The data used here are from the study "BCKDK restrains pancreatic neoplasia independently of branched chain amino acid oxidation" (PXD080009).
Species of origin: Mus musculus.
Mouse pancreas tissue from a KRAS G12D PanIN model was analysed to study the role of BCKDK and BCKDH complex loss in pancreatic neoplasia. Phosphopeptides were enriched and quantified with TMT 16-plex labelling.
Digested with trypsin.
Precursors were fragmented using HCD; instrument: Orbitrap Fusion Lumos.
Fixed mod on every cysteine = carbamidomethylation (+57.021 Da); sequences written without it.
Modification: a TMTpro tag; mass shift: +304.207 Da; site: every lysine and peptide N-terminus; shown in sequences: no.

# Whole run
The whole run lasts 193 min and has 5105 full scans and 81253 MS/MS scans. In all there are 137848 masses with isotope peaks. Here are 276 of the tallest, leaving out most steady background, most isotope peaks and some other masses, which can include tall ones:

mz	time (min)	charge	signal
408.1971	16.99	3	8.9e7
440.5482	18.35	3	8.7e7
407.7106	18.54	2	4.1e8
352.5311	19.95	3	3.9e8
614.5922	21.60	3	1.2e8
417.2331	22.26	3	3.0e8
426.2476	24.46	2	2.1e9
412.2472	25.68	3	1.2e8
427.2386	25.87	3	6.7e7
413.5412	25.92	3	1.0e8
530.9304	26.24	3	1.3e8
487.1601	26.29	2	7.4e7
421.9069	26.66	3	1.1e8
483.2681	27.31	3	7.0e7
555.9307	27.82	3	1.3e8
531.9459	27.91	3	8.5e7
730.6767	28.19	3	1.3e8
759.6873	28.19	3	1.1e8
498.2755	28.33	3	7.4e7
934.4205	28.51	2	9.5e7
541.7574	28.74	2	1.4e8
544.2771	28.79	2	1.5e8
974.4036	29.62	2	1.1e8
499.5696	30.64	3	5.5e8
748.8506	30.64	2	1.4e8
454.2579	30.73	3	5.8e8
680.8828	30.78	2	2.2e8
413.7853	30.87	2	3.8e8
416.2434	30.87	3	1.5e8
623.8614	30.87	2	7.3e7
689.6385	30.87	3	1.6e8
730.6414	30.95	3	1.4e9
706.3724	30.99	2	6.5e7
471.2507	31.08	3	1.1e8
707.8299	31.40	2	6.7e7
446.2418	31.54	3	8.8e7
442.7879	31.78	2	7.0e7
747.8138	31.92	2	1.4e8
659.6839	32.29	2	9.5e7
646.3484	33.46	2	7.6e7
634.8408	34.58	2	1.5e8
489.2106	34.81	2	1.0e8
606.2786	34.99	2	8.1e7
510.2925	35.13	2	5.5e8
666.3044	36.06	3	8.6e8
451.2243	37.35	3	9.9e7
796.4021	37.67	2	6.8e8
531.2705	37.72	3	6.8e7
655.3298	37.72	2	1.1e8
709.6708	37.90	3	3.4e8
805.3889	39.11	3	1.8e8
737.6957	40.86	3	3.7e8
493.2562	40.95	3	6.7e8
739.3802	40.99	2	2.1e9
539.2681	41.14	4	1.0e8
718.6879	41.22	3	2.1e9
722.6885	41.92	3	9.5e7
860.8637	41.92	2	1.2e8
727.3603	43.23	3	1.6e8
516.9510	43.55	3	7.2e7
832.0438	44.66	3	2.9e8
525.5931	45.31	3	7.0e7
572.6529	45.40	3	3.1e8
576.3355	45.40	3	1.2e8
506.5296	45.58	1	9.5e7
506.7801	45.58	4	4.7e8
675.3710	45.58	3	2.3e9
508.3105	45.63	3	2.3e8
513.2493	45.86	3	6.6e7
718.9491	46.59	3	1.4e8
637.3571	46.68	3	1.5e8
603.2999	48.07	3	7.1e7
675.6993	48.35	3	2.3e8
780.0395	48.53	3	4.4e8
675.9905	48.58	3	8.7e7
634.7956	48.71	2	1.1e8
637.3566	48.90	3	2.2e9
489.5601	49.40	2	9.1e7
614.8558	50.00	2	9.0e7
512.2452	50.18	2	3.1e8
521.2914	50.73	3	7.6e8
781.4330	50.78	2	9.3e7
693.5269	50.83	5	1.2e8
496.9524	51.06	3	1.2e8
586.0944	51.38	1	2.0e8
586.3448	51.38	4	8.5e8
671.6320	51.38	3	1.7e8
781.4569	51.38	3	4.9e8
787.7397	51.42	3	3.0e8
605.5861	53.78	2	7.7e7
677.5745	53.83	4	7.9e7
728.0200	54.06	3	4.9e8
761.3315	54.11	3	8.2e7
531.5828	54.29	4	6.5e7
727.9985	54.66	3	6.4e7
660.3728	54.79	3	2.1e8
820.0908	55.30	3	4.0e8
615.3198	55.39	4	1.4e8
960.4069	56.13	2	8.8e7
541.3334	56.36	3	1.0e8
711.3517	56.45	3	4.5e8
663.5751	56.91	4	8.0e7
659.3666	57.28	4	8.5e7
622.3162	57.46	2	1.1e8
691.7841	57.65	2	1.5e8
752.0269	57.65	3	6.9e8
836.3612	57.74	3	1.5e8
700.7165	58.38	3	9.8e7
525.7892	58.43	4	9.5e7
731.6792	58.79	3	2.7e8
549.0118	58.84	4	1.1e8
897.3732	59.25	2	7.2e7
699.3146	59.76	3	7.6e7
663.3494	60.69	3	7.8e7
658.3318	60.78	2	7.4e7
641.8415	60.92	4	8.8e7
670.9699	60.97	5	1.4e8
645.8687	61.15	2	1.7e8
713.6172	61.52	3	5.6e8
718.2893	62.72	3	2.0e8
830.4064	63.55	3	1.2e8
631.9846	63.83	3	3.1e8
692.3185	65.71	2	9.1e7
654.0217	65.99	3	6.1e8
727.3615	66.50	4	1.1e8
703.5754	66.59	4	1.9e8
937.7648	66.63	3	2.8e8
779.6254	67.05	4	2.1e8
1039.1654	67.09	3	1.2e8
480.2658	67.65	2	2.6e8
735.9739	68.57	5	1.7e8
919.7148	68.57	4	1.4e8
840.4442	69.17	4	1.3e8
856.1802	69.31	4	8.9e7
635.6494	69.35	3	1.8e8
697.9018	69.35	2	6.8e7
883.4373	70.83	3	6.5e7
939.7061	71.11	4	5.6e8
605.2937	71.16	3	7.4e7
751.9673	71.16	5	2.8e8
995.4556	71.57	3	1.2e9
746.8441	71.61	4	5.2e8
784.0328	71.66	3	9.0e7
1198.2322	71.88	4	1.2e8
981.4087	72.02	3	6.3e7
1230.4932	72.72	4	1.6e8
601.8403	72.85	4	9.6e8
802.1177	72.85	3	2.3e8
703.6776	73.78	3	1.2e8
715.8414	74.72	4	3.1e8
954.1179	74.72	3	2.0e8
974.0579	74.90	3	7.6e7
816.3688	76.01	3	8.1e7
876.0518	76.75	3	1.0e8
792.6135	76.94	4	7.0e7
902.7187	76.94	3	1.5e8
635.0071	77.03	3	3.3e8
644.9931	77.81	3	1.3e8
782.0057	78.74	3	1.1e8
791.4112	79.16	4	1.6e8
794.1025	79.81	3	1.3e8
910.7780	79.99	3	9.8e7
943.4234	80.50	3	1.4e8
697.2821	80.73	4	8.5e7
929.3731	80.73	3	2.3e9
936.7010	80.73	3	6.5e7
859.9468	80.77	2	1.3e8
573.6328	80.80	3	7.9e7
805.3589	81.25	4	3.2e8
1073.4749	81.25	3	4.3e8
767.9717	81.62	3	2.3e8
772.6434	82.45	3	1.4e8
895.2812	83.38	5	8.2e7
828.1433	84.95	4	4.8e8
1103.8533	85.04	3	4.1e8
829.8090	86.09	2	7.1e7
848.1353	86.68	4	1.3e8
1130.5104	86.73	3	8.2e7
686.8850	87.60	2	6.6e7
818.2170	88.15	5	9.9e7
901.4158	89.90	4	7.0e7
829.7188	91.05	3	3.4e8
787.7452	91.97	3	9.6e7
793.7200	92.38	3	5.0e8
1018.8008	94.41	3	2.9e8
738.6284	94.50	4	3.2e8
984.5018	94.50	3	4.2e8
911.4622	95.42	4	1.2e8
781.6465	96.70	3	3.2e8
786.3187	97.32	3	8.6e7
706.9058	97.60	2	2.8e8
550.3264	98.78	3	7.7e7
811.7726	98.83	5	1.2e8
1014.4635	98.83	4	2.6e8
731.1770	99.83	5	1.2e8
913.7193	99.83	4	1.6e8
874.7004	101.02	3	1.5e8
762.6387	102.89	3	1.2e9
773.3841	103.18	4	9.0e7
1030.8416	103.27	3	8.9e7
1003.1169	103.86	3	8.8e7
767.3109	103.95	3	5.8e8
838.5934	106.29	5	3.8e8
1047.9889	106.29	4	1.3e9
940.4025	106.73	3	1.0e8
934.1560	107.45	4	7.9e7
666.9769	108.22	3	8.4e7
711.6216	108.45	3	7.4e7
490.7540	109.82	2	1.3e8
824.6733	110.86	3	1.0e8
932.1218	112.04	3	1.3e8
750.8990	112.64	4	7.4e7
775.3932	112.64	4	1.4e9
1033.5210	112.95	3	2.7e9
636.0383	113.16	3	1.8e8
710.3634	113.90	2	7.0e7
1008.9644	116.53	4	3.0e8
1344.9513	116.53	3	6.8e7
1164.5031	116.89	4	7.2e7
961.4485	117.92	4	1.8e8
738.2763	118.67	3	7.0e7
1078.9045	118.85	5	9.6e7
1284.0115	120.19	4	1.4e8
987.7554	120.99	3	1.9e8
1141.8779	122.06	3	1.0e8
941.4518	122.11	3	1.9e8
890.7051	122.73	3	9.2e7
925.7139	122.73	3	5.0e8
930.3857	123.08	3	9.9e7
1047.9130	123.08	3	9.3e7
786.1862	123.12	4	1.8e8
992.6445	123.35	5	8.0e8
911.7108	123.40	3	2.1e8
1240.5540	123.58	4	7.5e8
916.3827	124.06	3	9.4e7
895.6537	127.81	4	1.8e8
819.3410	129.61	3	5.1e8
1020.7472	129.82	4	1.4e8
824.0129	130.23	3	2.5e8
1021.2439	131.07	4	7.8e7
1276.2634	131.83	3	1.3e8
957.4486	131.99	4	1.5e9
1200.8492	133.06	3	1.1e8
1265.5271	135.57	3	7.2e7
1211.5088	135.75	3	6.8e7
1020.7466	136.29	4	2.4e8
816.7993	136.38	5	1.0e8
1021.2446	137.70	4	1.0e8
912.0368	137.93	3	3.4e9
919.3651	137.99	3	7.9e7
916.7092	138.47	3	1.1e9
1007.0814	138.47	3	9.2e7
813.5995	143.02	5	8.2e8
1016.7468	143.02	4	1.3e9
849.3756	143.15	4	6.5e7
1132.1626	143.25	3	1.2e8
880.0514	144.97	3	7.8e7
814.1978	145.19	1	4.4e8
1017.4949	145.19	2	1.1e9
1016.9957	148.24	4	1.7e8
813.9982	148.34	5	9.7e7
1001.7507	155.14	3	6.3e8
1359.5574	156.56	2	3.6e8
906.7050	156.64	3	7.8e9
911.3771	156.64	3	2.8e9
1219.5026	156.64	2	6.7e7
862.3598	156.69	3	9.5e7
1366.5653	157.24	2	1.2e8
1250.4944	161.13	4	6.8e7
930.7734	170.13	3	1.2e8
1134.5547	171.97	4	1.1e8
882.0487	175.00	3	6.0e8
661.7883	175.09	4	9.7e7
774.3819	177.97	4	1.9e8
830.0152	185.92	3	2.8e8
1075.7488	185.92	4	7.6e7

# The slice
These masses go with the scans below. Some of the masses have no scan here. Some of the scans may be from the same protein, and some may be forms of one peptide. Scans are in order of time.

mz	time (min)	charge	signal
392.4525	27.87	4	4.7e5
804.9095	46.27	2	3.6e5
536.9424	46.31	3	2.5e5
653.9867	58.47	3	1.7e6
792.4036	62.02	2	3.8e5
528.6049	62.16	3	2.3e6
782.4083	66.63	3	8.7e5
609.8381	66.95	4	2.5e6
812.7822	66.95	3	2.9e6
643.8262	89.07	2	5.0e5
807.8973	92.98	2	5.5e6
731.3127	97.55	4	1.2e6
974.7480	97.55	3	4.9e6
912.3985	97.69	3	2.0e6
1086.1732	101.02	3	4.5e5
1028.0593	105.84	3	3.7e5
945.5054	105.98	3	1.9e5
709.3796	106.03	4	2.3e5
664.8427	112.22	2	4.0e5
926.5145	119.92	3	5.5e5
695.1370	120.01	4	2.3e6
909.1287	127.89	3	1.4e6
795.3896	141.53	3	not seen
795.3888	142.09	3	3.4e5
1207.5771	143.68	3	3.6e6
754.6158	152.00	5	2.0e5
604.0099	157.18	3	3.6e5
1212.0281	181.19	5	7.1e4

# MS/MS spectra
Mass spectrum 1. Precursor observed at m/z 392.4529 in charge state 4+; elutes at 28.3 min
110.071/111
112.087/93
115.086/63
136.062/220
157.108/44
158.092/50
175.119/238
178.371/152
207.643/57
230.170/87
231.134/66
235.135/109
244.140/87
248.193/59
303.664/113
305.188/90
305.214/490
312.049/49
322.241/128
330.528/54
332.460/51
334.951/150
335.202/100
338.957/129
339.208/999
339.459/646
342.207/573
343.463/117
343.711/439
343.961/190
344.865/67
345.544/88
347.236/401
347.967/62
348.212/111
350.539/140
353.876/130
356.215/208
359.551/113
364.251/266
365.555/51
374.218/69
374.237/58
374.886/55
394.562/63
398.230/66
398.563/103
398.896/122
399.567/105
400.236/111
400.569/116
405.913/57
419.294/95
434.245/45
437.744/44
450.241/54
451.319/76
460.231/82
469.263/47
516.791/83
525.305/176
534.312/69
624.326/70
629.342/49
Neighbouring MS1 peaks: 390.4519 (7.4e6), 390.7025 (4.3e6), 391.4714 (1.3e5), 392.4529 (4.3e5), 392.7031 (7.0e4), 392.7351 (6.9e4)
Ion assignments: none made
Ranked matches: no reliable match

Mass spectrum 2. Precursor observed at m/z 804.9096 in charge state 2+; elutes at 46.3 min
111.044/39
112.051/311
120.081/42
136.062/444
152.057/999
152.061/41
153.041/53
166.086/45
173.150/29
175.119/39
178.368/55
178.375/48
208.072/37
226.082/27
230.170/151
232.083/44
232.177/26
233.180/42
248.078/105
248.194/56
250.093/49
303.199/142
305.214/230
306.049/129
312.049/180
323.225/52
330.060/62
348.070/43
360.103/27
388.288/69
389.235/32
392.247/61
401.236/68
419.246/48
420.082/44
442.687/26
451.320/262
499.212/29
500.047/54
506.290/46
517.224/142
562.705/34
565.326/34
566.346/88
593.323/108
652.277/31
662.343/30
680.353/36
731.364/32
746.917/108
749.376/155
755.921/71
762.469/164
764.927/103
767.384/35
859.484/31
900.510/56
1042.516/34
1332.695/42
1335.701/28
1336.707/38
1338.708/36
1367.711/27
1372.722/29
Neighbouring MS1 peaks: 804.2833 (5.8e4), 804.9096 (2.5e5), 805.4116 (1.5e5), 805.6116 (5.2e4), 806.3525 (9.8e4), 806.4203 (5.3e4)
Ion assignments: 451.320 [y1] | 305.214 [cleaved tag] | 762.469 [y4] | 749.376 [b5-H3PO4] | 593.323 [b3] | 566.346 [y2] | 755.921 [parent-H3PO4(2+)] | 392.247 [b1] | 506.290 [b2] | 680.353 [b4] | 565.326 [a3] | 662.343 [b4-H2O]
Ranked matches:
- SNSSS[+79.9663]PVDK (confidence 0.98)

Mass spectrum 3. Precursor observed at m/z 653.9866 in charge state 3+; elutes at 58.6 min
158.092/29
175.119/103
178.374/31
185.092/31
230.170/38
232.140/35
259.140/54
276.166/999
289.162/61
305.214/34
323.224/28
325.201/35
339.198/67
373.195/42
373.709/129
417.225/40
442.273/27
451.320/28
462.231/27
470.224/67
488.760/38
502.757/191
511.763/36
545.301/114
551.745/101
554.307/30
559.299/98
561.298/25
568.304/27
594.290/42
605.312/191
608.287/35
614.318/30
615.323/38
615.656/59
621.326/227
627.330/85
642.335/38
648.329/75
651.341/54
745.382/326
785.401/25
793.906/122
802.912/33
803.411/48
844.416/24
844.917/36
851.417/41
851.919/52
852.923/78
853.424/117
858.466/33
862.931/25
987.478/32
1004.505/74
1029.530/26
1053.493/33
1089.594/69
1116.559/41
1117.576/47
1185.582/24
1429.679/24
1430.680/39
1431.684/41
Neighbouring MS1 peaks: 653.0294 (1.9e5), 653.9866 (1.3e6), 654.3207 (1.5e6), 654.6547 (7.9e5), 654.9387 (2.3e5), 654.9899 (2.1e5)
Ion assignments: 276.166 [y2] | 745.382 [y7] | 621.326 [parent-H3PO4(3+)] | 502.757 [b7-H3PO4(2+)] | 373.709 [b4-H3PO4(2+)] | 793.906 [b13-H3PO4(2+)] | 175.119 [y1] | 551.745 [b7(2+)] | 559.299 [b8-H3PO4(2+)] | 648.329 [y6] | 1004.505 [b7-H3PO4] | 339.198 [b3(2+)] | 470.224 [internal PSVAD] | 259.140 [y2-NH3] | 651.341 [b10-H3PO4(2+)] | 373.195 [y7(2+)] | 1116.559 [y11] | 417.225 [b5-H3PO4(2+)] | 608.287 [b8(2+)] | 305.214 [cleaved tag] | 858.466 [y8] | 185.092 [internal PS] | 158.092 [y1-NH3] | 462.231 [y4] | 1029.530 [y10] | 561.298 [y5] | 1185.582 [y12-H3PO4]
Ranked matches:
- RSES[+79.9663]SGNLPSVADTR (confidence 0.98)

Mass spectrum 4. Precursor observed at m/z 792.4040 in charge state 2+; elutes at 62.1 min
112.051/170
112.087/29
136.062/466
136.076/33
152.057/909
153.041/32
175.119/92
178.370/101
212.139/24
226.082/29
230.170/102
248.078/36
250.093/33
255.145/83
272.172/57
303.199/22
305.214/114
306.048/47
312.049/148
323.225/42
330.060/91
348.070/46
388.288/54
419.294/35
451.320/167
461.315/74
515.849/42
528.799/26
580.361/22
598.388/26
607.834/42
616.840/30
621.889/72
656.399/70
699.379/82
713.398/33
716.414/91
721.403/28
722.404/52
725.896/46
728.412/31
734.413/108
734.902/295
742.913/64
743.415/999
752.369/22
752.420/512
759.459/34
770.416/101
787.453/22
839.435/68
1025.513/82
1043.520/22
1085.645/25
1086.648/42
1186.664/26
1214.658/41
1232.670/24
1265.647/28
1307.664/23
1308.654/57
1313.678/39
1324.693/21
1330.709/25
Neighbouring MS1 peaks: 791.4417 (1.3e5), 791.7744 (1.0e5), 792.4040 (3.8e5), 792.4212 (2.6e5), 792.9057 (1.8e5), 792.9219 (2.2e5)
Ion assignments: 743.415 [parent-H3PO4(2+)] | 305.214 [cleaved tag] | 770.416 [y8] | 175.119 [y1] | 716.414 [b3-H3PO4] | 255.145 [y2-NH3] | 699.379 [y7] | 1025.513 [y10-H3PO4] | 461.315 [b1] | 839.435 [y9-H3PO4] | 272.172 [y2] | 607.834 [b9-H3PO4(2+)] | 1214.658 [b9-H3PO4] | 112.087 [imm(R-NH3)] | 528.799 [b7-H3PO4(2+)] | 787.453 [b4-H3PO4]
Ranked matches:
- RWS[+79.9663]APATASPR (confidence 0.99)

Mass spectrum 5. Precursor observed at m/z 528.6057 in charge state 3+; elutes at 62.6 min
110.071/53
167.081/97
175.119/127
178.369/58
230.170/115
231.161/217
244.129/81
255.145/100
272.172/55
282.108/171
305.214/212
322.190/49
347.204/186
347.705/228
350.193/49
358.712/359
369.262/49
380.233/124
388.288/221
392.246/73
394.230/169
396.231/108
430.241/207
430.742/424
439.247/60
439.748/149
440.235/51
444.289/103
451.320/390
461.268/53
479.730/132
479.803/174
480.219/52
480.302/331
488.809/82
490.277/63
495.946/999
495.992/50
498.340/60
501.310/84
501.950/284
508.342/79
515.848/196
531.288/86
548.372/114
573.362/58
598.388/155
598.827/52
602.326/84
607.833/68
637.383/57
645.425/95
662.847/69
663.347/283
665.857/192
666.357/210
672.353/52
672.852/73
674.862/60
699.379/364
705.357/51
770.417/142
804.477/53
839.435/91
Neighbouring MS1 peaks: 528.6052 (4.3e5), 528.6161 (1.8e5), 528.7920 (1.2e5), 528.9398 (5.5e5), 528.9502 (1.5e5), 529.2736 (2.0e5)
Same neutral mass as scan 4, in a different charge state. The peaks in common include scan 4's y1, y2, y7 and y8.
Ion assignments: 495.946 [parent-H3PO4(3+)] | 699.379 [y7] | 358.712 [b3-H3PO4(2+)] | 231.161 [b1(2+)] | 305.214 [cleaved tag] | 430.241 [y4] | 394.230 [b4-H3PO4(2+)] | 770.417 [y8] | 175.119 [y1] | 255.145 [y2-NH3] | 839.435 [y9-H3PO4] | 531.288 [y5] | 602.326 [y6] | 244.129 [internal ATA] | 607.833 [b9-H3PO4(2+)] | 272.172 [y2] | 350.193 [y7(2+)]
Ranked matches:
- RWS[+79.9663]APATASPR (confidence 0.99)

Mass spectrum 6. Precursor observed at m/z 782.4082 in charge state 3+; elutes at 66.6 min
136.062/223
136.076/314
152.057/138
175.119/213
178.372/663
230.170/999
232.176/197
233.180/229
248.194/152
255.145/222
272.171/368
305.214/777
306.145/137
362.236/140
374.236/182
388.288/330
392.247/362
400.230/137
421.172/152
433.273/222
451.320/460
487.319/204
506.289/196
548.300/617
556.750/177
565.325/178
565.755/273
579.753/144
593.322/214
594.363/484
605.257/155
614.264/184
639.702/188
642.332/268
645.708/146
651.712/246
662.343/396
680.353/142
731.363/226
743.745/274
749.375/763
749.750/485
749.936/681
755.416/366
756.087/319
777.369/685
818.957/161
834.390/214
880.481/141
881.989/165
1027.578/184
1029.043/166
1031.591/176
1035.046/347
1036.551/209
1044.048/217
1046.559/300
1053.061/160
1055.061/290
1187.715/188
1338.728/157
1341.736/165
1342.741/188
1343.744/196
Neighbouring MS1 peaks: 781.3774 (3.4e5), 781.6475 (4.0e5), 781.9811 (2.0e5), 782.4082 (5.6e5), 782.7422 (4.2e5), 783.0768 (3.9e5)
Relative to scan 2, this peptide measures about 736.40 Da heavier. Recurring here: that scan's b1, b2, b3 and b4. Shifted by that mass: scan 2's y1 to 1187.715 (y7 here).
Ion assignments: 305.214 [cleaved tag] | 749.375 [b5-H3PO4] | 749.936 [y10(2+)] | 749.750 [parent-H3PO4(3+)] | 594.363 [y7(2+)] | 662.343 [b4-H2O] | 272.171 [y2] | 755.416 [y6] | 392.247 [b1] | 642.332 [y5] | 255.145 [y2-NH3] | 593.322 [b3] | 175.119 [y1] | 506.289 [b2] | 1187.715 [y7] | 565.325 [a3] | 680.353 [b4] | 400.230 [y3]
Ranked matches:
- SNSSS[+79.9663]PVDKLNQQPR (confidence 0.98)

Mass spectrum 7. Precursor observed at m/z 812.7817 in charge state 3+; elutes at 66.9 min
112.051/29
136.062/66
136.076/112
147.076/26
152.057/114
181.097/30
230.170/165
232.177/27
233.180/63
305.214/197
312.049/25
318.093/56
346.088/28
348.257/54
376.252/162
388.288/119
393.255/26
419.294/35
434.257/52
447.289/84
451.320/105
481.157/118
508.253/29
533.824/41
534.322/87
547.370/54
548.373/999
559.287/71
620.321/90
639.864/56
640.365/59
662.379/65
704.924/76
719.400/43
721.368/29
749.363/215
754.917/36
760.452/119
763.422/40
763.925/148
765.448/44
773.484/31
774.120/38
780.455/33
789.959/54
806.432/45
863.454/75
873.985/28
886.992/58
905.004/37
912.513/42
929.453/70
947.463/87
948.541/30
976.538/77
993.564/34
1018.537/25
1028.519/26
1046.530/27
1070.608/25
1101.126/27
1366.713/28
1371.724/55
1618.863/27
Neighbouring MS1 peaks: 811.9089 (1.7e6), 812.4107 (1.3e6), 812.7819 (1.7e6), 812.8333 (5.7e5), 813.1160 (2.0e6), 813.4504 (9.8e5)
Ion assignments: 548.373 [y2] | 305.214 [cleaved tag] | 376.252 [b1] | 760.452 [y4] | 451.320 [y1] | 534.322 [b3] | 447.289 [b2] | 976.538 [b8] | 704.924 [b9(2+)] | 863.454 [b7] | 662.379 [b4] | 348.257 [a1] | 789.959 [b11-H3PO4(2+)] | 806.432 [b6] | 719.400 [b5] | 419.294 [a2] | 948.541 [a8]
Ranked matches:
- AASQGSGLKTS[+79.9663]PDPK (confidence 0.90)
- AASQGSGLKT[+79.9663]SPDPK (confidence 0.05)

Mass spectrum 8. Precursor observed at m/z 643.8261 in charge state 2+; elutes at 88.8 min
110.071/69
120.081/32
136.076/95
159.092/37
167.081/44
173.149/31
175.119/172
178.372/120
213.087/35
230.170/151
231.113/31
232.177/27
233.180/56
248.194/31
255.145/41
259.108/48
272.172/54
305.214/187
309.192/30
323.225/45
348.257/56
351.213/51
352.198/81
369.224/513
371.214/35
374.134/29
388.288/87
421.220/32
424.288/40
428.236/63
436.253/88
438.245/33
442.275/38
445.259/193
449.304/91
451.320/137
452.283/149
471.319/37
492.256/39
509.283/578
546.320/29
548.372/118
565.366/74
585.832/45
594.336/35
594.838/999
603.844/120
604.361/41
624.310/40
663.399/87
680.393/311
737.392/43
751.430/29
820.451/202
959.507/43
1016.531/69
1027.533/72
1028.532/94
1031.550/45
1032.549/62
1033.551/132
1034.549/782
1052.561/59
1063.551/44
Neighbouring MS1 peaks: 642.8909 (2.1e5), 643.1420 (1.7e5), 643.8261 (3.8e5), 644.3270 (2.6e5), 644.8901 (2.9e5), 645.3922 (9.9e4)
Ion assignments: 594.838 [parent-H3PO4(2+)] | 509.283 [y5-H3PO4] | 369.224 [y3] | 680.393 [b3] | 820.451 [b5-H3PO4] | 305.214 [cleaved tag] | 175.119 [y1] | 452.283 [b1] | 352.198 [y3-NH3] | 565.366 [b2] | 272.172 [y2] | 351.213 [y3-H2O] | 737.392 [y7-H3PO4] | 255.145 [y2-NH3] | 624.310 [y6-H3PO4] | 424.288 [a1] | 438.245 [y4-H3PO4] | 120.081 [imm(F)] | 751.430 [b4]
Ranked matches:
- FIDAS[+79.9663]PPR (confidence 0.99)

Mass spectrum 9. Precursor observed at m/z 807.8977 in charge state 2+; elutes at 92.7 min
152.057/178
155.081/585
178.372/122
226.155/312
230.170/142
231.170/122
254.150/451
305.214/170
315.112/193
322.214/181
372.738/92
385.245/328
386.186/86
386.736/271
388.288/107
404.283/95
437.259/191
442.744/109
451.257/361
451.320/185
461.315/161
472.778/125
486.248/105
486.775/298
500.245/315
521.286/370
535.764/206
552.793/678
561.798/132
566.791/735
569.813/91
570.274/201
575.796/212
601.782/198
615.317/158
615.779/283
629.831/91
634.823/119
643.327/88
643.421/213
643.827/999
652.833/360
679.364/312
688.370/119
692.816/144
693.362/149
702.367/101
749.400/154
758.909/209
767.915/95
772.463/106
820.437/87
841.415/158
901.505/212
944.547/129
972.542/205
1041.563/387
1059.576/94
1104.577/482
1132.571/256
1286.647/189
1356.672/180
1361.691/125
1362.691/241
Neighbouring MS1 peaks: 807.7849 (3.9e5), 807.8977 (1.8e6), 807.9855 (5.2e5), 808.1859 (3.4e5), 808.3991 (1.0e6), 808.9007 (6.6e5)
Ion assignments: 643.827 [b9-H3PO4(2+)] | 566.791 [b7-H3PO4(2+)] | 254.150 [internal PGV] | 451.257 [b5-H3PO4(2+)] | 385.245 [y4] | 500.245 [b5(2+)] | 486.775 [b6-H3PO4(2+)] | 615.779 [b7(2+)] | 1132.571 [b7-H3PO4] | 643.421 [b3-H3PO4] | 901.505 [b5-H3PO4] | 758.909 [parent-H3PO4(2+)] | 535.764 [b6(2+)] | 972.542 [b6-H3PO4] | 315.112 [internal CPG] | 1286.647 [b9-H3PO4] | 305.214 [cleaved tag] | 461.315 [b1] | 615.317 [b8-H3PO4(2+)] | 693.362 [b10-H3PO4(2+)] | 692.816 [b9(2+)] | 231.170 [y2] | 772.463 [b4-H3PO4]
Ranked matches:
- RLS[+79.9663]EEACPGVL (confidence 0.99)

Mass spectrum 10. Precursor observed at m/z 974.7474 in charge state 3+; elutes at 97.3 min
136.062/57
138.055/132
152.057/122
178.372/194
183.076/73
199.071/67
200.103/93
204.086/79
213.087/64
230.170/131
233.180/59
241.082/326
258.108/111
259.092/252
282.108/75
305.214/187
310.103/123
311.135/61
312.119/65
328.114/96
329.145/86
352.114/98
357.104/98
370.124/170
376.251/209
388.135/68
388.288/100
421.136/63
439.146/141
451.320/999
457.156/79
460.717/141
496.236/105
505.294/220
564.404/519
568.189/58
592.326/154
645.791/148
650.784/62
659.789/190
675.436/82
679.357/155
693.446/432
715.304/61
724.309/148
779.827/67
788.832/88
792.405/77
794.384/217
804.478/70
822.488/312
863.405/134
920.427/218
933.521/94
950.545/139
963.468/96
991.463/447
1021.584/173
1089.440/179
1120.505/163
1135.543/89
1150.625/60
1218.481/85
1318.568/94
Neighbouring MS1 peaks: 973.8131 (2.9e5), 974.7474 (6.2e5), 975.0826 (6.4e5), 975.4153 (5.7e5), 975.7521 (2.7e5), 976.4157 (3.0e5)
Ion assignments: 451.320 [y1] | 564.404 [y2] | 991.463 [b8-H3PO4] | 693.446 [y3] | 241.082 [internal EE-H2O] | 822.488 [y4] | 259.092 [internal EE] | 505.294 [b2] | 920.427 [b7-H3PO4] | 794.384 [b5] | 376.251 [b1] | 305.214 [cleaved tag] | 1089.440 [b8] | 1021.584 [y6] | 370.124 [internal EEE-H2O] | 1120.505 [b9-H3PO4] | 679.357 [b4] | 592.326 [b3] | 950.545 [y5] | 863.405 [b6-H3PO4] | 258.108 [internal QE] | 933.521 [y5-NH3] | 200.103 [internal AQ] | 329.145 [internal EAQ] | 1218.481 [b9] | 675.436 [y3-H2O] | 804.478 [y4-H2O] | 388.135 [internal EEE] | 311.135 [internal EAQ-H2O] | 1150.625 [y7]
Ranked matches:
- AESSDS[+79.9663]GAES[+79.9663]EEEEAQEELK (confidence 0.99)

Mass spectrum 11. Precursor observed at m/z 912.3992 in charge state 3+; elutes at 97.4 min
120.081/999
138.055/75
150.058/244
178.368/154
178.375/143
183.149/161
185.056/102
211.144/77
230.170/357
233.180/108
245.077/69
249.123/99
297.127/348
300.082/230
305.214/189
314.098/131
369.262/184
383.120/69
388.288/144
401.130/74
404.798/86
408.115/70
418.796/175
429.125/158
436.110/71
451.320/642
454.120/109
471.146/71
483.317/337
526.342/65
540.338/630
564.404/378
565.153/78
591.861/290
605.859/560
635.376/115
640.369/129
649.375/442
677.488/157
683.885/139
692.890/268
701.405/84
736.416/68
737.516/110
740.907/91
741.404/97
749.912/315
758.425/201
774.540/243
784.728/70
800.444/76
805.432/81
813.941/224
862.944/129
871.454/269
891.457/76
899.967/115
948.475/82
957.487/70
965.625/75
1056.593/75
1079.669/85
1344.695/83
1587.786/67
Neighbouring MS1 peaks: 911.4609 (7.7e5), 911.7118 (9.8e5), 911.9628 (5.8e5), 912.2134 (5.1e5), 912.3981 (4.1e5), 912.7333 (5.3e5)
Ion assignments: 120.081 [imm(F)] | 540.338 [b4(2+)] | 605.859 [b5(2+)] | 649.375 [b6(2+)] | 297.127 [y2] | 483.317 [b3(2+)] | 749.912 [b8(2+)] | 871.454 [b10(2+)] | 692.890 [b7(2+)] | 150.058 [y1] | 813.941 [b9(2+)] | 305.214 [cleaved tag] | 369.262 [b1(2+)] | 418.796 [b2(2+)] | 683.885 [b7-H2O(2+)] | 862.944 [b10-NH3(2+)] | 640.369 [b6-H2O(2+)] | 899.967 [b11(2+)] | 737.516 [b1] | 741.404 [b8-NH3(2+)] | 740.907 [b8-H2O(2+)] | 1079.669 [b4] | 948.475 [b12-NH3(2+)] | 805.432 [b9-NH3(2+)] | 891.457 [b11-NH3(2+)] | 965.625 [b3] | 245.077 [internal DE]
Ranked matches:
- KVENMSSNQDGNDS[+79.9663]DEFM (confidence 0.99)

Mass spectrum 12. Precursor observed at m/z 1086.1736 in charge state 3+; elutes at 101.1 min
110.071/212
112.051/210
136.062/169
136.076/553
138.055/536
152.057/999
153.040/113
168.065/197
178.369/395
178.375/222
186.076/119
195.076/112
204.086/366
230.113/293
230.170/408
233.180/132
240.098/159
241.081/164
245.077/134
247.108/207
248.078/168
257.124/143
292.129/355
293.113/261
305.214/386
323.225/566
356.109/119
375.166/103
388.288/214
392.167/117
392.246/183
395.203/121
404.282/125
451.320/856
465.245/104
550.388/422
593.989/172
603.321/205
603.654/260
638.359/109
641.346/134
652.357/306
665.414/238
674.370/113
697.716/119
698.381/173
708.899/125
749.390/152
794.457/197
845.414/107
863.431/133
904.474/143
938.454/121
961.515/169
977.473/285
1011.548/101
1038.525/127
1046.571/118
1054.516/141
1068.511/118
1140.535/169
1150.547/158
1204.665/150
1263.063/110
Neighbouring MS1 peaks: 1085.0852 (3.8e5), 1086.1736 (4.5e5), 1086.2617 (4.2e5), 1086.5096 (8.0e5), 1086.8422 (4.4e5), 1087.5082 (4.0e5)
Ion assignments: 136.076 [imm(Y)] | 305.214 [cleaved tag] | 292.129 [y2-H2O] | 977.473 [b6] | 293.113 [y2-NH3] | 392.246 [b1] | 1140.535 [b7] | 749.390 [b4] | 863.431 [b5] | 938.454 [b13(2+)] | 1068.511 [b15(2+)] | 845.414 [b5-H2O]
Ranked matches:
- SWGNNNYPQQRPEPYYQQQYTQY (confidence 0.85)

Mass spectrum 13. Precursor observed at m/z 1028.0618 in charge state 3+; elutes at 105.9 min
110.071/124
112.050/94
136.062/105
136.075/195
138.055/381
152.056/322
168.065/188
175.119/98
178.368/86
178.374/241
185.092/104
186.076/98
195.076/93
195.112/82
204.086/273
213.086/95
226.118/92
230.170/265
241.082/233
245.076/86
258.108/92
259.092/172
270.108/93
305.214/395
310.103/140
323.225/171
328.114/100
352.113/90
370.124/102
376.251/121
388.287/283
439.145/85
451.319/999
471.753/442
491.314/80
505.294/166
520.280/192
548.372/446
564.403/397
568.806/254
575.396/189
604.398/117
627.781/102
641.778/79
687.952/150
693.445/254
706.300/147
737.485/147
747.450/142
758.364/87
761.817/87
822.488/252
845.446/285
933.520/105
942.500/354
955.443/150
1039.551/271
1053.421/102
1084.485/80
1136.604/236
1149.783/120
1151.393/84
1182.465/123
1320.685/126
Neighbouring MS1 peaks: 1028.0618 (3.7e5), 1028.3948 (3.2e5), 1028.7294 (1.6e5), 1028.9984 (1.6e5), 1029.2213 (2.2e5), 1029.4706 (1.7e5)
Against scan 10, this peptide measures about 159.94 Da heavier. The peaks in common include scan 10's b1, b2, y1, y2, y3 and y4.
Ion assignments: 451.319 [y1] | 564.403 [y2] | 305.214 [cleaved tag] | 693.445 [y3] | 822.488 [y4] | 505.294 [b2] | 376.251 [b1] | 933.520 [y5-NH3] | 258.108 [internal GAE] | 1151.393 [b8-H3PO4]
Ranked matches:
- AES[+79.9663]S[+79.9663]DS[+79.9663]GAES[+79.9663]EEEEAQEELK (confidence 0.80)

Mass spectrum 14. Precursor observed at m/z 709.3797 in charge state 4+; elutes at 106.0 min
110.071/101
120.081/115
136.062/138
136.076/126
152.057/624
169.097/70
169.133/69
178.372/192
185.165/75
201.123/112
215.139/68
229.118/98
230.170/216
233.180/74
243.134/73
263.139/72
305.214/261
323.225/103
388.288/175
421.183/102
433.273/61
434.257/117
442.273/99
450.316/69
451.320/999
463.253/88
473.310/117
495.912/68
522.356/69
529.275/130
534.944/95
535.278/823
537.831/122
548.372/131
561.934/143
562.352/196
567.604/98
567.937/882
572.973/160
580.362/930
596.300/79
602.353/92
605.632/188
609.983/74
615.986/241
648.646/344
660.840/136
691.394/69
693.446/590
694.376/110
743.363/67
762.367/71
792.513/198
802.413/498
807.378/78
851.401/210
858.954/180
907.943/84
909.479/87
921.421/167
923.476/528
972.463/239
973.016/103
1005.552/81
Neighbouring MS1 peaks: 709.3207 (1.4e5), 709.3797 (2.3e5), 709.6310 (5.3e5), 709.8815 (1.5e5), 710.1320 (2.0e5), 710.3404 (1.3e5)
Ion assignments: 451.320 [y1] | 580.362 [y2] | 567.937 [b9(3+)] | 693.446 [y3] | 923.476 [b11-H3PO4(2+)] | 802.413 [b9-H3PO4(2+)] | 648.646 [b11(3+)] | 305.214 [cleaved tag] | 972.463 [b11(2+)] | 851.401 [b9(2+)] | 792.513 [y4] | 562.352 [y2-H2O] | 605.632 [b10(3+)] | 858.954 [b10-H3PO4(2+)] | 537.831 [b4(2+)] | 473.310 [b3(2+)] | 201.123 [internal DL-CO] | 694.376 [b7-H3PO4(2+)] | 973.016 [b12-H3PO4(2+)] | 110.071 [imm(H)] | 442.273 [b1] | 229.118 [internal DL] | 602.353 [b5(2+)] | 907.943 [b10(2+)] | 243.134 [internal LE] | 691.394 [internal KEE] | 495.912 [b7(3+)] | 215.139 [internal LE-CO] | 743.363 [b7(2+)]
Ranked matches:
- HAKEES[+79.9663]DTDLEVVLEK (confidence 0.98)

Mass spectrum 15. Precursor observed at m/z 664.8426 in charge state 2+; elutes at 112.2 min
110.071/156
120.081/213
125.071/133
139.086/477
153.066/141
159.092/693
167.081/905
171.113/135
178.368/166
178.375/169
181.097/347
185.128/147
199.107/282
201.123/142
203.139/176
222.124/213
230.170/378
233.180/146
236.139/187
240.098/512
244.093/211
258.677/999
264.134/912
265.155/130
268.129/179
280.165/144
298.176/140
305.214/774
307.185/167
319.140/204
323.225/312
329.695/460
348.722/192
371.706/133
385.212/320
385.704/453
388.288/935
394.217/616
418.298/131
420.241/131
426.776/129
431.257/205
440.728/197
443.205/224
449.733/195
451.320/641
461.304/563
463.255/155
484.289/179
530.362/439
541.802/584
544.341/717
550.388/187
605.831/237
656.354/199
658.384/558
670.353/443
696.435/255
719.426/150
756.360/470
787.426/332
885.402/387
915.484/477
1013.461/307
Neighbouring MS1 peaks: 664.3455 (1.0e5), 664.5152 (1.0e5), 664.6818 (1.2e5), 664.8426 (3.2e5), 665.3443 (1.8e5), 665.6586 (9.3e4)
Ion assignments: 305.214 [cleaved tag] | 544.341 [b3-H3PO4] | 658.384 [b4-H3PO4] | 915.484 [b6-H3PO4] | 756.360 [b4] | 670.353 [y6-NH3] | 885.402 [b5] | 787.426 [b5-H3PO4] | 1013.461 [b6] | 431.257 [b2-H3PO4] | 203.139 [y2] | 185.128 [y2-H2O]
Ranked matches:
- GS[+79.9663]LNEQIAL (confidence 0.99)

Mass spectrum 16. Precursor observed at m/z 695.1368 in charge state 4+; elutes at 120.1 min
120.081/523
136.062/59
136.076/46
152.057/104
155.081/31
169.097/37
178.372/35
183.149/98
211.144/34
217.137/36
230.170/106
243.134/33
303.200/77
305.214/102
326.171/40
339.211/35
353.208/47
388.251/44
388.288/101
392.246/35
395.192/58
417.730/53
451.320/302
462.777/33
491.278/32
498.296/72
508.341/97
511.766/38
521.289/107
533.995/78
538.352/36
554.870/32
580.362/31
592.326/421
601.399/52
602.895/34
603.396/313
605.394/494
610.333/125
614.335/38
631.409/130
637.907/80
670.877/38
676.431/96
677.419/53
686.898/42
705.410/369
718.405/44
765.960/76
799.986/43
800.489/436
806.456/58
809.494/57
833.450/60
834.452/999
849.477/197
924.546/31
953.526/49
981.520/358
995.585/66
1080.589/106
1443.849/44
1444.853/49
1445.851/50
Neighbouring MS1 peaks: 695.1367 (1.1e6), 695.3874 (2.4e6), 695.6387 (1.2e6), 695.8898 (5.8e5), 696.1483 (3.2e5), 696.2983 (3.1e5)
Ion assignments: 834.452 [b5] | 120.081 [imm(F)] | 605.394 [y3] | 800.489 [y10-H3PO4(2+)] | 592.326 [b3] | 705.410 [b4] | 981.520 [b6] | 603.396 [y6(2+)] | 451.320 [y1] | 849.477 [y10(2+)] | 521.289 [b2] | 1080.589 [b7] | 305.214 [cleaved tag] | 183.149 [internal PI-CO] | 508.341 [y2] | 676.431 [y4] | 637.907 [y7-H3PO4(2+)] | 303.200 [y3(2+)] | 806.456 [a5] | 677.419 [a4] | 601.399 [internal PKA] | 953.526 [a6] | 686.898 [y7(2+)] | 326.171 [internal PID] | 169.097 [internal AP] | 392.246 [b1] | 211.144 [internal PI] | 243.134 [internal LE] | 554.870 [y5(2+)] | 155.081 [internal PG]
Ranked matches:
- SEALEFVPIDS[+79.9663]PKAPGK (confidence 0.99)

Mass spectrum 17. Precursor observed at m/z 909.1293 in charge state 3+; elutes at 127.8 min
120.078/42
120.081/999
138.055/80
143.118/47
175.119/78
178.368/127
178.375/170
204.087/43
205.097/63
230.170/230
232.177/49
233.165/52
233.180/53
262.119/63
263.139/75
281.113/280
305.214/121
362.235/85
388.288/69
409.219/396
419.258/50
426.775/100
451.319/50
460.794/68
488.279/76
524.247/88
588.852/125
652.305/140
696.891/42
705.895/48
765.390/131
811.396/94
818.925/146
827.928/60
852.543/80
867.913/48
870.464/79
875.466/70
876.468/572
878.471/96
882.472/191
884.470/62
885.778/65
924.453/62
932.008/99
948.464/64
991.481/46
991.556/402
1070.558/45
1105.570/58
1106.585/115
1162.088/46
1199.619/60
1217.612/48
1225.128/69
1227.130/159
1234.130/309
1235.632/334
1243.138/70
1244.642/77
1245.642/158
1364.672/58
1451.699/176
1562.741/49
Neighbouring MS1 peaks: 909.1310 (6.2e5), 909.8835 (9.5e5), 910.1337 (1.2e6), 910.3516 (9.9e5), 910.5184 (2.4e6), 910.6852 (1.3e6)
Ion assignments: 120.081 [imm(F)] | 876.468 [parent-H3PO4(3+)] | 991.556 [y8] | 409.219 [y3] | 1235.632 [y10] | 1451.699 [y12] | 818.925 [b10-H3PO4(2+)] | 652.305 [y5] | 765.390 [y6] | 588.852 [b6-H3PO4(2+)] | 305.214 [cleaved tag] | 1106.585 [y9] | 932.008 [b12-H3PO4(2+)] | 878.471 [y7] | 524.247 [y4] | 362.235 [b1] | 175.119 [y1] | 488.279 [b3-H3PO4] | 875.466 [b11-H3PO4(2+)] | 460.794 [b4-H3PO4(2+)] | 924.453 [b11(2+)] | 1364.672 [y11] | 419.258 [b2] | 1562.741 [y13-NH3] | 867.913 [b10(2+)] | 1217.612 [y10-H2O] | 1070.558 [y15(2+)] | 696.891 [b8-H3PO4(2+)]
Ranked matches:
- GGS[+79.9663]KQQSEEDLLLQDFSR (confidence 0.99)

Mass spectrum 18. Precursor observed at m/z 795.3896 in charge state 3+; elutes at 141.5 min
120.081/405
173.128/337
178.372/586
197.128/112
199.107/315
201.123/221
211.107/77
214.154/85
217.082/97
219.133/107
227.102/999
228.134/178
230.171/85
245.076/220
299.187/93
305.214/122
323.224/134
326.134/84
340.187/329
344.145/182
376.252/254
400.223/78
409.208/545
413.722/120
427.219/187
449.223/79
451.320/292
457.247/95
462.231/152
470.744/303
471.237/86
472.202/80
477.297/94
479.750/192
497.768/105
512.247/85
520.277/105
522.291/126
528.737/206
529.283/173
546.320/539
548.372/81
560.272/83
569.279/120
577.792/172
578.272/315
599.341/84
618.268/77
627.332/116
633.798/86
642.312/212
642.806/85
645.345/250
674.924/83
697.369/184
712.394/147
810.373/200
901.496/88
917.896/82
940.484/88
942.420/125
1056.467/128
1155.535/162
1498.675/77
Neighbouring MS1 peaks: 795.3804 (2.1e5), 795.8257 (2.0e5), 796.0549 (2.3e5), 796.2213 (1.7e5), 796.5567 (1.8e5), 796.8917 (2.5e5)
Ion assignments: 546.320 [b3-H3PO4] | 376.252 [b1] | 645.345 [y6] | 201.123 [y2-H2O] | 810.373 [b5-H2O] | 1155.535 [b8] | 1056.467 [b7] | 942.420 [b6] | 305.214 [cleaved tag] | 627.332 [y6-H2O] | 219.133 [y2] | 477.297 [b2] | 1498.675 [b11]
Ranked matches:
- ATS[+79.9663]PSNNVDEVQIPEISLS (confidence 0.98)

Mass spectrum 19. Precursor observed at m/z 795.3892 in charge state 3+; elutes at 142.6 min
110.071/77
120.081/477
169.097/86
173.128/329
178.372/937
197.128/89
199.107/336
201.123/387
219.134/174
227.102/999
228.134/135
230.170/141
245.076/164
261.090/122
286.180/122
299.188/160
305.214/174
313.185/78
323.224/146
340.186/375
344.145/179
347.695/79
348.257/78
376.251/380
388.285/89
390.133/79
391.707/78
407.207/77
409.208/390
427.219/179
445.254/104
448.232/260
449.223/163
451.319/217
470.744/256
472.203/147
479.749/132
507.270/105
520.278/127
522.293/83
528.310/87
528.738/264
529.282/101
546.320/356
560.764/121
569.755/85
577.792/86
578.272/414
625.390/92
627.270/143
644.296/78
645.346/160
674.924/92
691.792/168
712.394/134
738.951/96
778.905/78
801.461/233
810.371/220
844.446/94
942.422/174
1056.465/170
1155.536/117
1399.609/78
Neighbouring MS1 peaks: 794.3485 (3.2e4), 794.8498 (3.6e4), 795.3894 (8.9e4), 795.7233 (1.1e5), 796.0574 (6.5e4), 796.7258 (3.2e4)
The same precursor as scan 18. Recurring here: that scan's b1, b6, b7, b8, y2 and y6.
Ion assignments: 201.123 [y2-H2O] | 376.251 [b1] | 546.320 [b3-H3PO4] | 810.371 [b5-H2O] | 305.214 [cleaved tag] | 219.134 [y2] | 942.422 [b6] | 1056.465 [b7] | 645.346 [y6] | 1155.536 [b8] | 844.446 [b6-H3PO4] | 644.296 [b3] | 348.257 [a1] | 1399.609 [b10]
Ranked matches:
- ATS[+79.9663]PSNNVDEVQIPEISLS (confidence 0.80)
- AT[+79.9663]SPSNNVDEVQIPEISLS (confidence 0.10)

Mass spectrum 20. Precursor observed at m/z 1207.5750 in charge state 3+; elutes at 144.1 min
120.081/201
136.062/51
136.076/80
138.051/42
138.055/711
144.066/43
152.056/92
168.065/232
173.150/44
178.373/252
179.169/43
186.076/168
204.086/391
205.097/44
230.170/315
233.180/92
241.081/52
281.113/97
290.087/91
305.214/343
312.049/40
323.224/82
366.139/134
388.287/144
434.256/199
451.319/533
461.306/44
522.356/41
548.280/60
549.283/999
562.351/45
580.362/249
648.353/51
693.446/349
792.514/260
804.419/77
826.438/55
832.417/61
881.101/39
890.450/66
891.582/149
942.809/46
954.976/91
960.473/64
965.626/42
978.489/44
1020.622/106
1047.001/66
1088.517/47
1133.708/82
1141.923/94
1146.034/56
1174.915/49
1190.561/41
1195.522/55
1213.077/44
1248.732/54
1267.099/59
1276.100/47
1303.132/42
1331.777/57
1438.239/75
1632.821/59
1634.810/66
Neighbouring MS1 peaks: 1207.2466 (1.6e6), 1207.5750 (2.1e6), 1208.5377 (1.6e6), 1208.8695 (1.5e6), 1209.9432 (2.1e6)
Ion assignments: 549.283 [b2] | 451.319 [y1] | 693.446 [y3] | 305.214 [cleaved tag] | 792.514 [y4] | 580.362 [y2] | 434.256 [b1] | 891.582 [y5] | 1020.622 [y6] | 954.976 [b10(2+)] | 1133.708 [y7] | 804.419 [a4] | 1047.001 [b12-H3PO4(2+)] | 890.450 [b9(2+)] | 960.473 [b5] | 832.417 [b4] | 1331.777 [y9-H3PO4] | 1248.732 [y8] | 562.351 [y2-H2O]
Ranked matches:
- EDPWQEEKEES[+79.9663]DT[+79.9663]DLEVVLEK as its M+1 isotope (confidence 0.99)

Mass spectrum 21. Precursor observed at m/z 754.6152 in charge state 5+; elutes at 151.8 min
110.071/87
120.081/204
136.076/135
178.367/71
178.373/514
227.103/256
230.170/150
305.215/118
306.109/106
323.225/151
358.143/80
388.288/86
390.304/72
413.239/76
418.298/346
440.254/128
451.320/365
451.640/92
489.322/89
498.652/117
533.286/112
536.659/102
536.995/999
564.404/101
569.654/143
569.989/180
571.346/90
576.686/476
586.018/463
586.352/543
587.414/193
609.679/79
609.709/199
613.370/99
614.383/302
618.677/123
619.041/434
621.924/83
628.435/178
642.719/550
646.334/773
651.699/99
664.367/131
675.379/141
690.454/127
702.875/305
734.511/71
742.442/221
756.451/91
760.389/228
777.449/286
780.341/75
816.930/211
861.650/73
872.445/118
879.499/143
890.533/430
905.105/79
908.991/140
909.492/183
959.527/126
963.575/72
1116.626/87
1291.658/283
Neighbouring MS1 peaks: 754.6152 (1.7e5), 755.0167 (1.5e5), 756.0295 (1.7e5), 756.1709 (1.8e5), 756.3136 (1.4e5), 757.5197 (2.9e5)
Ion assignments: 646.334 [y8(2+)] | 451.320 [y1] | 418.298 [b1] | 702.875 [y9(2+)] | 614.383 [y2] | 1291.658 [y8] | 227.103 [internal PE] | 760.389 [y10(2+)] | 742.442 [y3] | 816.930 [y11(2+)] | 120.081 [imm(F)] | 587.414 [b5(2+)] | 909.492 [y13(2+) M+1] | 569.989 [b9(3+) M+1] | 628.435 [b3] | 569.654 [b9(3+)] | 879.499 [y4] | 675.379 [b12(3+)] | 908.991 [y13(2+)] | 136.076 [imm(Y)] | 440.254 [y4(2+)] | 690.454 [b7-H3PO4(2+)] | 618.677 [b10(3+)] | 305.215 [cleaved tag] | 533.286 [y6(2+)] | 651.699 [b11(3+)] | 110.071 [imm(H)] | 621.924 [b6-H3PO4(2+)] | 413.239 [internal AILD] | 390.304 [a1] | 963.575 [b12-H3PO4(2+)]
Ranked matches:
- IPLIKS[+79.9663]HNDFVAILDLPEGEHQYK (confidence 0.99)

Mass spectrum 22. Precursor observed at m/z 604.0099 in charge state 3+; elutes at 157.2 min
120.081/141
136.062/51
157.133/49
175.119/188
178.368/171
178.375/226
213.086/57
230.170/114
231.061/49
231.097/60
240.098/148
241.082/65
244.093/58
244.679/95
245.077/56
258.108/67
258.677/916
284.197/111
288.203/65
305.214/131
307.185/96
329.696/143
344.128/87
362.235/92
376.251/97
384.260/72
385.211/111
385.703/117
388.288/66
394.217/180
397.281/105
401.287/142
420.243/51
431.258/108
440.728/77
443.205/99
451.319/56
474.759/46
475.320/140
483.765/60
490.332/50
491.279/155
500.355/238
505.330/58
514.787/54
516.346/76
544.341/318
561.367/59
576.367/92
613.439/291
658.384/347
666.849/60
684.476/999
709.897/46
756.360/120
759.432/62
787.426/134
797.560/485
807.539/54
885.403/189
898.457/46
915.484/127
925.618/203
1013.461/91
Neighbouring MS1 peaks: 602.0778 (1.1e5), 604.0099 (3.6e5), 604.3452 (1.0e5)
Relative to scan 15, this peptide measures about 481.34 Da heavier. Recurring here: that scan's b4, b5 and b6. Moved by the same mass: that scan's y2 to 684.476 (y6 here).
Ion assignments: 684.476 [y6] | 797.560 [y7] | 658.384 [b4-H3PO4] | 544.341 [b3-H3PO4] | 613.439 [y5] | 500.355 [y4] | 925.618 [y8] | 885.403 [b5] | 175.119 [y1] | 240.098 [internal EQ-H2O] | 401.287 [y3] | 787.426 [b5-H3PO4] | 305.214 [cleaved tag] | 915.484 [b6-H3PO4] | 756.360 [b4] | 284.197 [internal ALV] | 431.258 [b2-H3PO4] | 397.281 [internal IALV] | 362.235 [b1] | 1013.461 [b6] | 384.260 [y3-NH3] | 258.108 [internal EQ] | 288.203 [y2] | 244.093 [internal NE]
Ranked matches:
- GS[+79.9663]LNEQIALVLIR (confidence 0.99)

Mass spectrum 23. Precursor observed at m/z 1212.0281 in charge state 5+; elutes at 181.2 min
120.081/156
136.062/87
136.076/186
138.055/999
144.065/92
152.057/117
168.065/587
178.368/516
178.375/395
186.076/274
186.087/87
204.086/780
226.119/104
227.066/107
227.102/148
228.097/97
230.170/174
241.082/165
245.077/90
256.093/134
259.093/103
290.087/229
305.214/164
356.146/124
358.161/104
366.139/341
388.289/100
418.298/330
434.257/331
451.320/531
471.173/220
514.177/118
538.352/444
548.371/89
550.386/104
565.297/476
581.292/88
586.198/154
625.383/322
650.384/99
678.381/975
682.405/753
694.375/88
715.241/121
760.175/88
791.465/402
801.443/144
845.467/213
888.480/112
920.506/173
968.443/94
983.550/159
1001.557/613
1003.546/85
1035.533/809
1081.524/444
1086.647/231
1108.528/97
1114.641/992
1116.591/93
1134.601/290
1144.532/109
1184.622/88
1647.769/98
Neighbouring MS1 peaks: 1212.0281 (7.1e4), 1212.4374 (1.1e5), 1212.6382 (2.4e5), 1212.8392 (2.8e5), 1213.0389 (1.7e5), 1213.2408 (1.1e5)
Ion assignments: none made
Ranked matches: no reliable match

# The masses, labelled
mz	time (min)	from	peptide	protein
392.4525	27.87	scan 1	unknown	-
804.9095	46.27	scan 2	SNSSS[+79.9663]PVDK	Gpbp1
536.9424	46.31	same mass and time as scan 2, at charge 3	SNSSS[+79.9663]PVDK	Gpbp1
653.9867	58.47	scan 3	RSES[+79.9663]SGNLPSVADTR	Akap1
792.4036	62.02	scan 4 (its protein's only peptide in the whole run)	RWS[+79.9663]APATASPR	Tmem238 (rests on one peptide)
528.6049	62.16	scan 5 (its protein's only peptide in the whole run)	RWS[+79.9663]APATASPR	Tmem238 (rests on one peptide)
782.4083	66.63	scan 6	SNSSS[+79.9663]PVDKLNQQPR	Gpbp1
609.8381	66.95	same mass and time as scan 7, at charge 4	AASQGSGLKTS[+79.9663]PDPK (site uncertain)	Knop1
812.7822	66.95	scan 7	AASQGSGLKTS[+79.9663]PDPK (site uncertain)	Knop1
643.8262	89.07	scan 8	FIDAS[+79.9663]PPR	Knop1
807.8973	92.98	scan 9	RLS[+79.9663]EEACPGVL	Akap1
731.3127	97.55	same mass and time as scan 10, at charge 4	AESSDS[+79.9663]GAES[+79.9663]EEEEAQEELK	Acbd5
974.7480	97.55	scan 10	AESSDS[+79.9663]GAES[+79.9663]EEEEAQEELK	Acbd5
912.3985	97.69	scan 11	KVENMSSNQDGNDS[+79.9663]DEFM	Ccdc25
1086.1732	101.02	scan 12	SWGNNNYPQQRPEPYYQQQYTQY	Ramac
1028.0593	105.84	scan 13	AES[+79.9663]S[+79.9663]DS[+79.9663]GAES[+79.9663]EEEEAQEELK (uncertain)	Acbd5, if the peptide is right
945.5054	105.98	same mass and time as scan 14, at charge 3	HAKEES[+79.9663]DTDLEVVLEK	a variant or close relative of Knop1
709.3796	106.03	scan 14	HAKEES[+79.9663]DTDLEVVLEK	a variant or close relative of Knop1
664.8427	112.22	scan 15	GS[+79.9663]LNEQIAL	Acbd5
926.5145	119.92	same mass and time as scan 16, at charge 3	SEALEFVPIDS[+79.9663]PKAPGK	Knop1
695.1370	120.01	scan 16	SEALEFVPIDS[+79.9663]PKAPGK	Knop1
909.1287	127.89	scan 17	GGS[+79.9663]KQQSEEDLLLQDFSR	Ssr3
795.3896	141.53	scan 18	ATS[+79.9663]PSNNVDEVQIPEISLS	Knop1
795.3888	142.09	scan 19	ATS[+79.9663]PSNNVDEVQIPEISLS (site uncertain)	Knop1
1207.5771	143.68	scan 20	EDPWQEEKEES[+79.9663]DT[+79.9663]DLEVVLEK as its M+1 isotope	Knop1
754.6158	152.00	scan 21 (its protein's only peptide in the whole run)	IPLIKS[+79.9663]HNDFVAILDLPEGEHQYK	Prkab2 (rests on one peptide)
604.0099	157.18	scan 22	GS[+79.9663]LNEQIALVLIR	Acbd5
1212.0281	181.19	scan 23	unknown	-

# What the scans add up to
- Scans 2 and 6: 2 peptides of Vasculin (Gpbp1, Q6NXH3). These scans cover residues 272-286 of its 473 residues.
- Scans 3 and 9: 2 peptides of A-kinase anchor protein 1, mitochondrial (Akap1, O08715). These scans cover residues 53-63 and 100-114 of its 857 residues.
- Scans 7, 8, 14, 16, 18, 19 and 20: 6 peptides of Lysine-rich nucleolar protein 1 (Knop1, Q9Z2Q2) or of its close relatives.
- Scans 10, 15 and 22: 3 peptides of Acyl-CoA-binding domain-containing protein 5 (Acbd5, Q5XG73). These scans cover residues 182-201 and 420-432 of its 508 residues. Scan 13 may belong here too.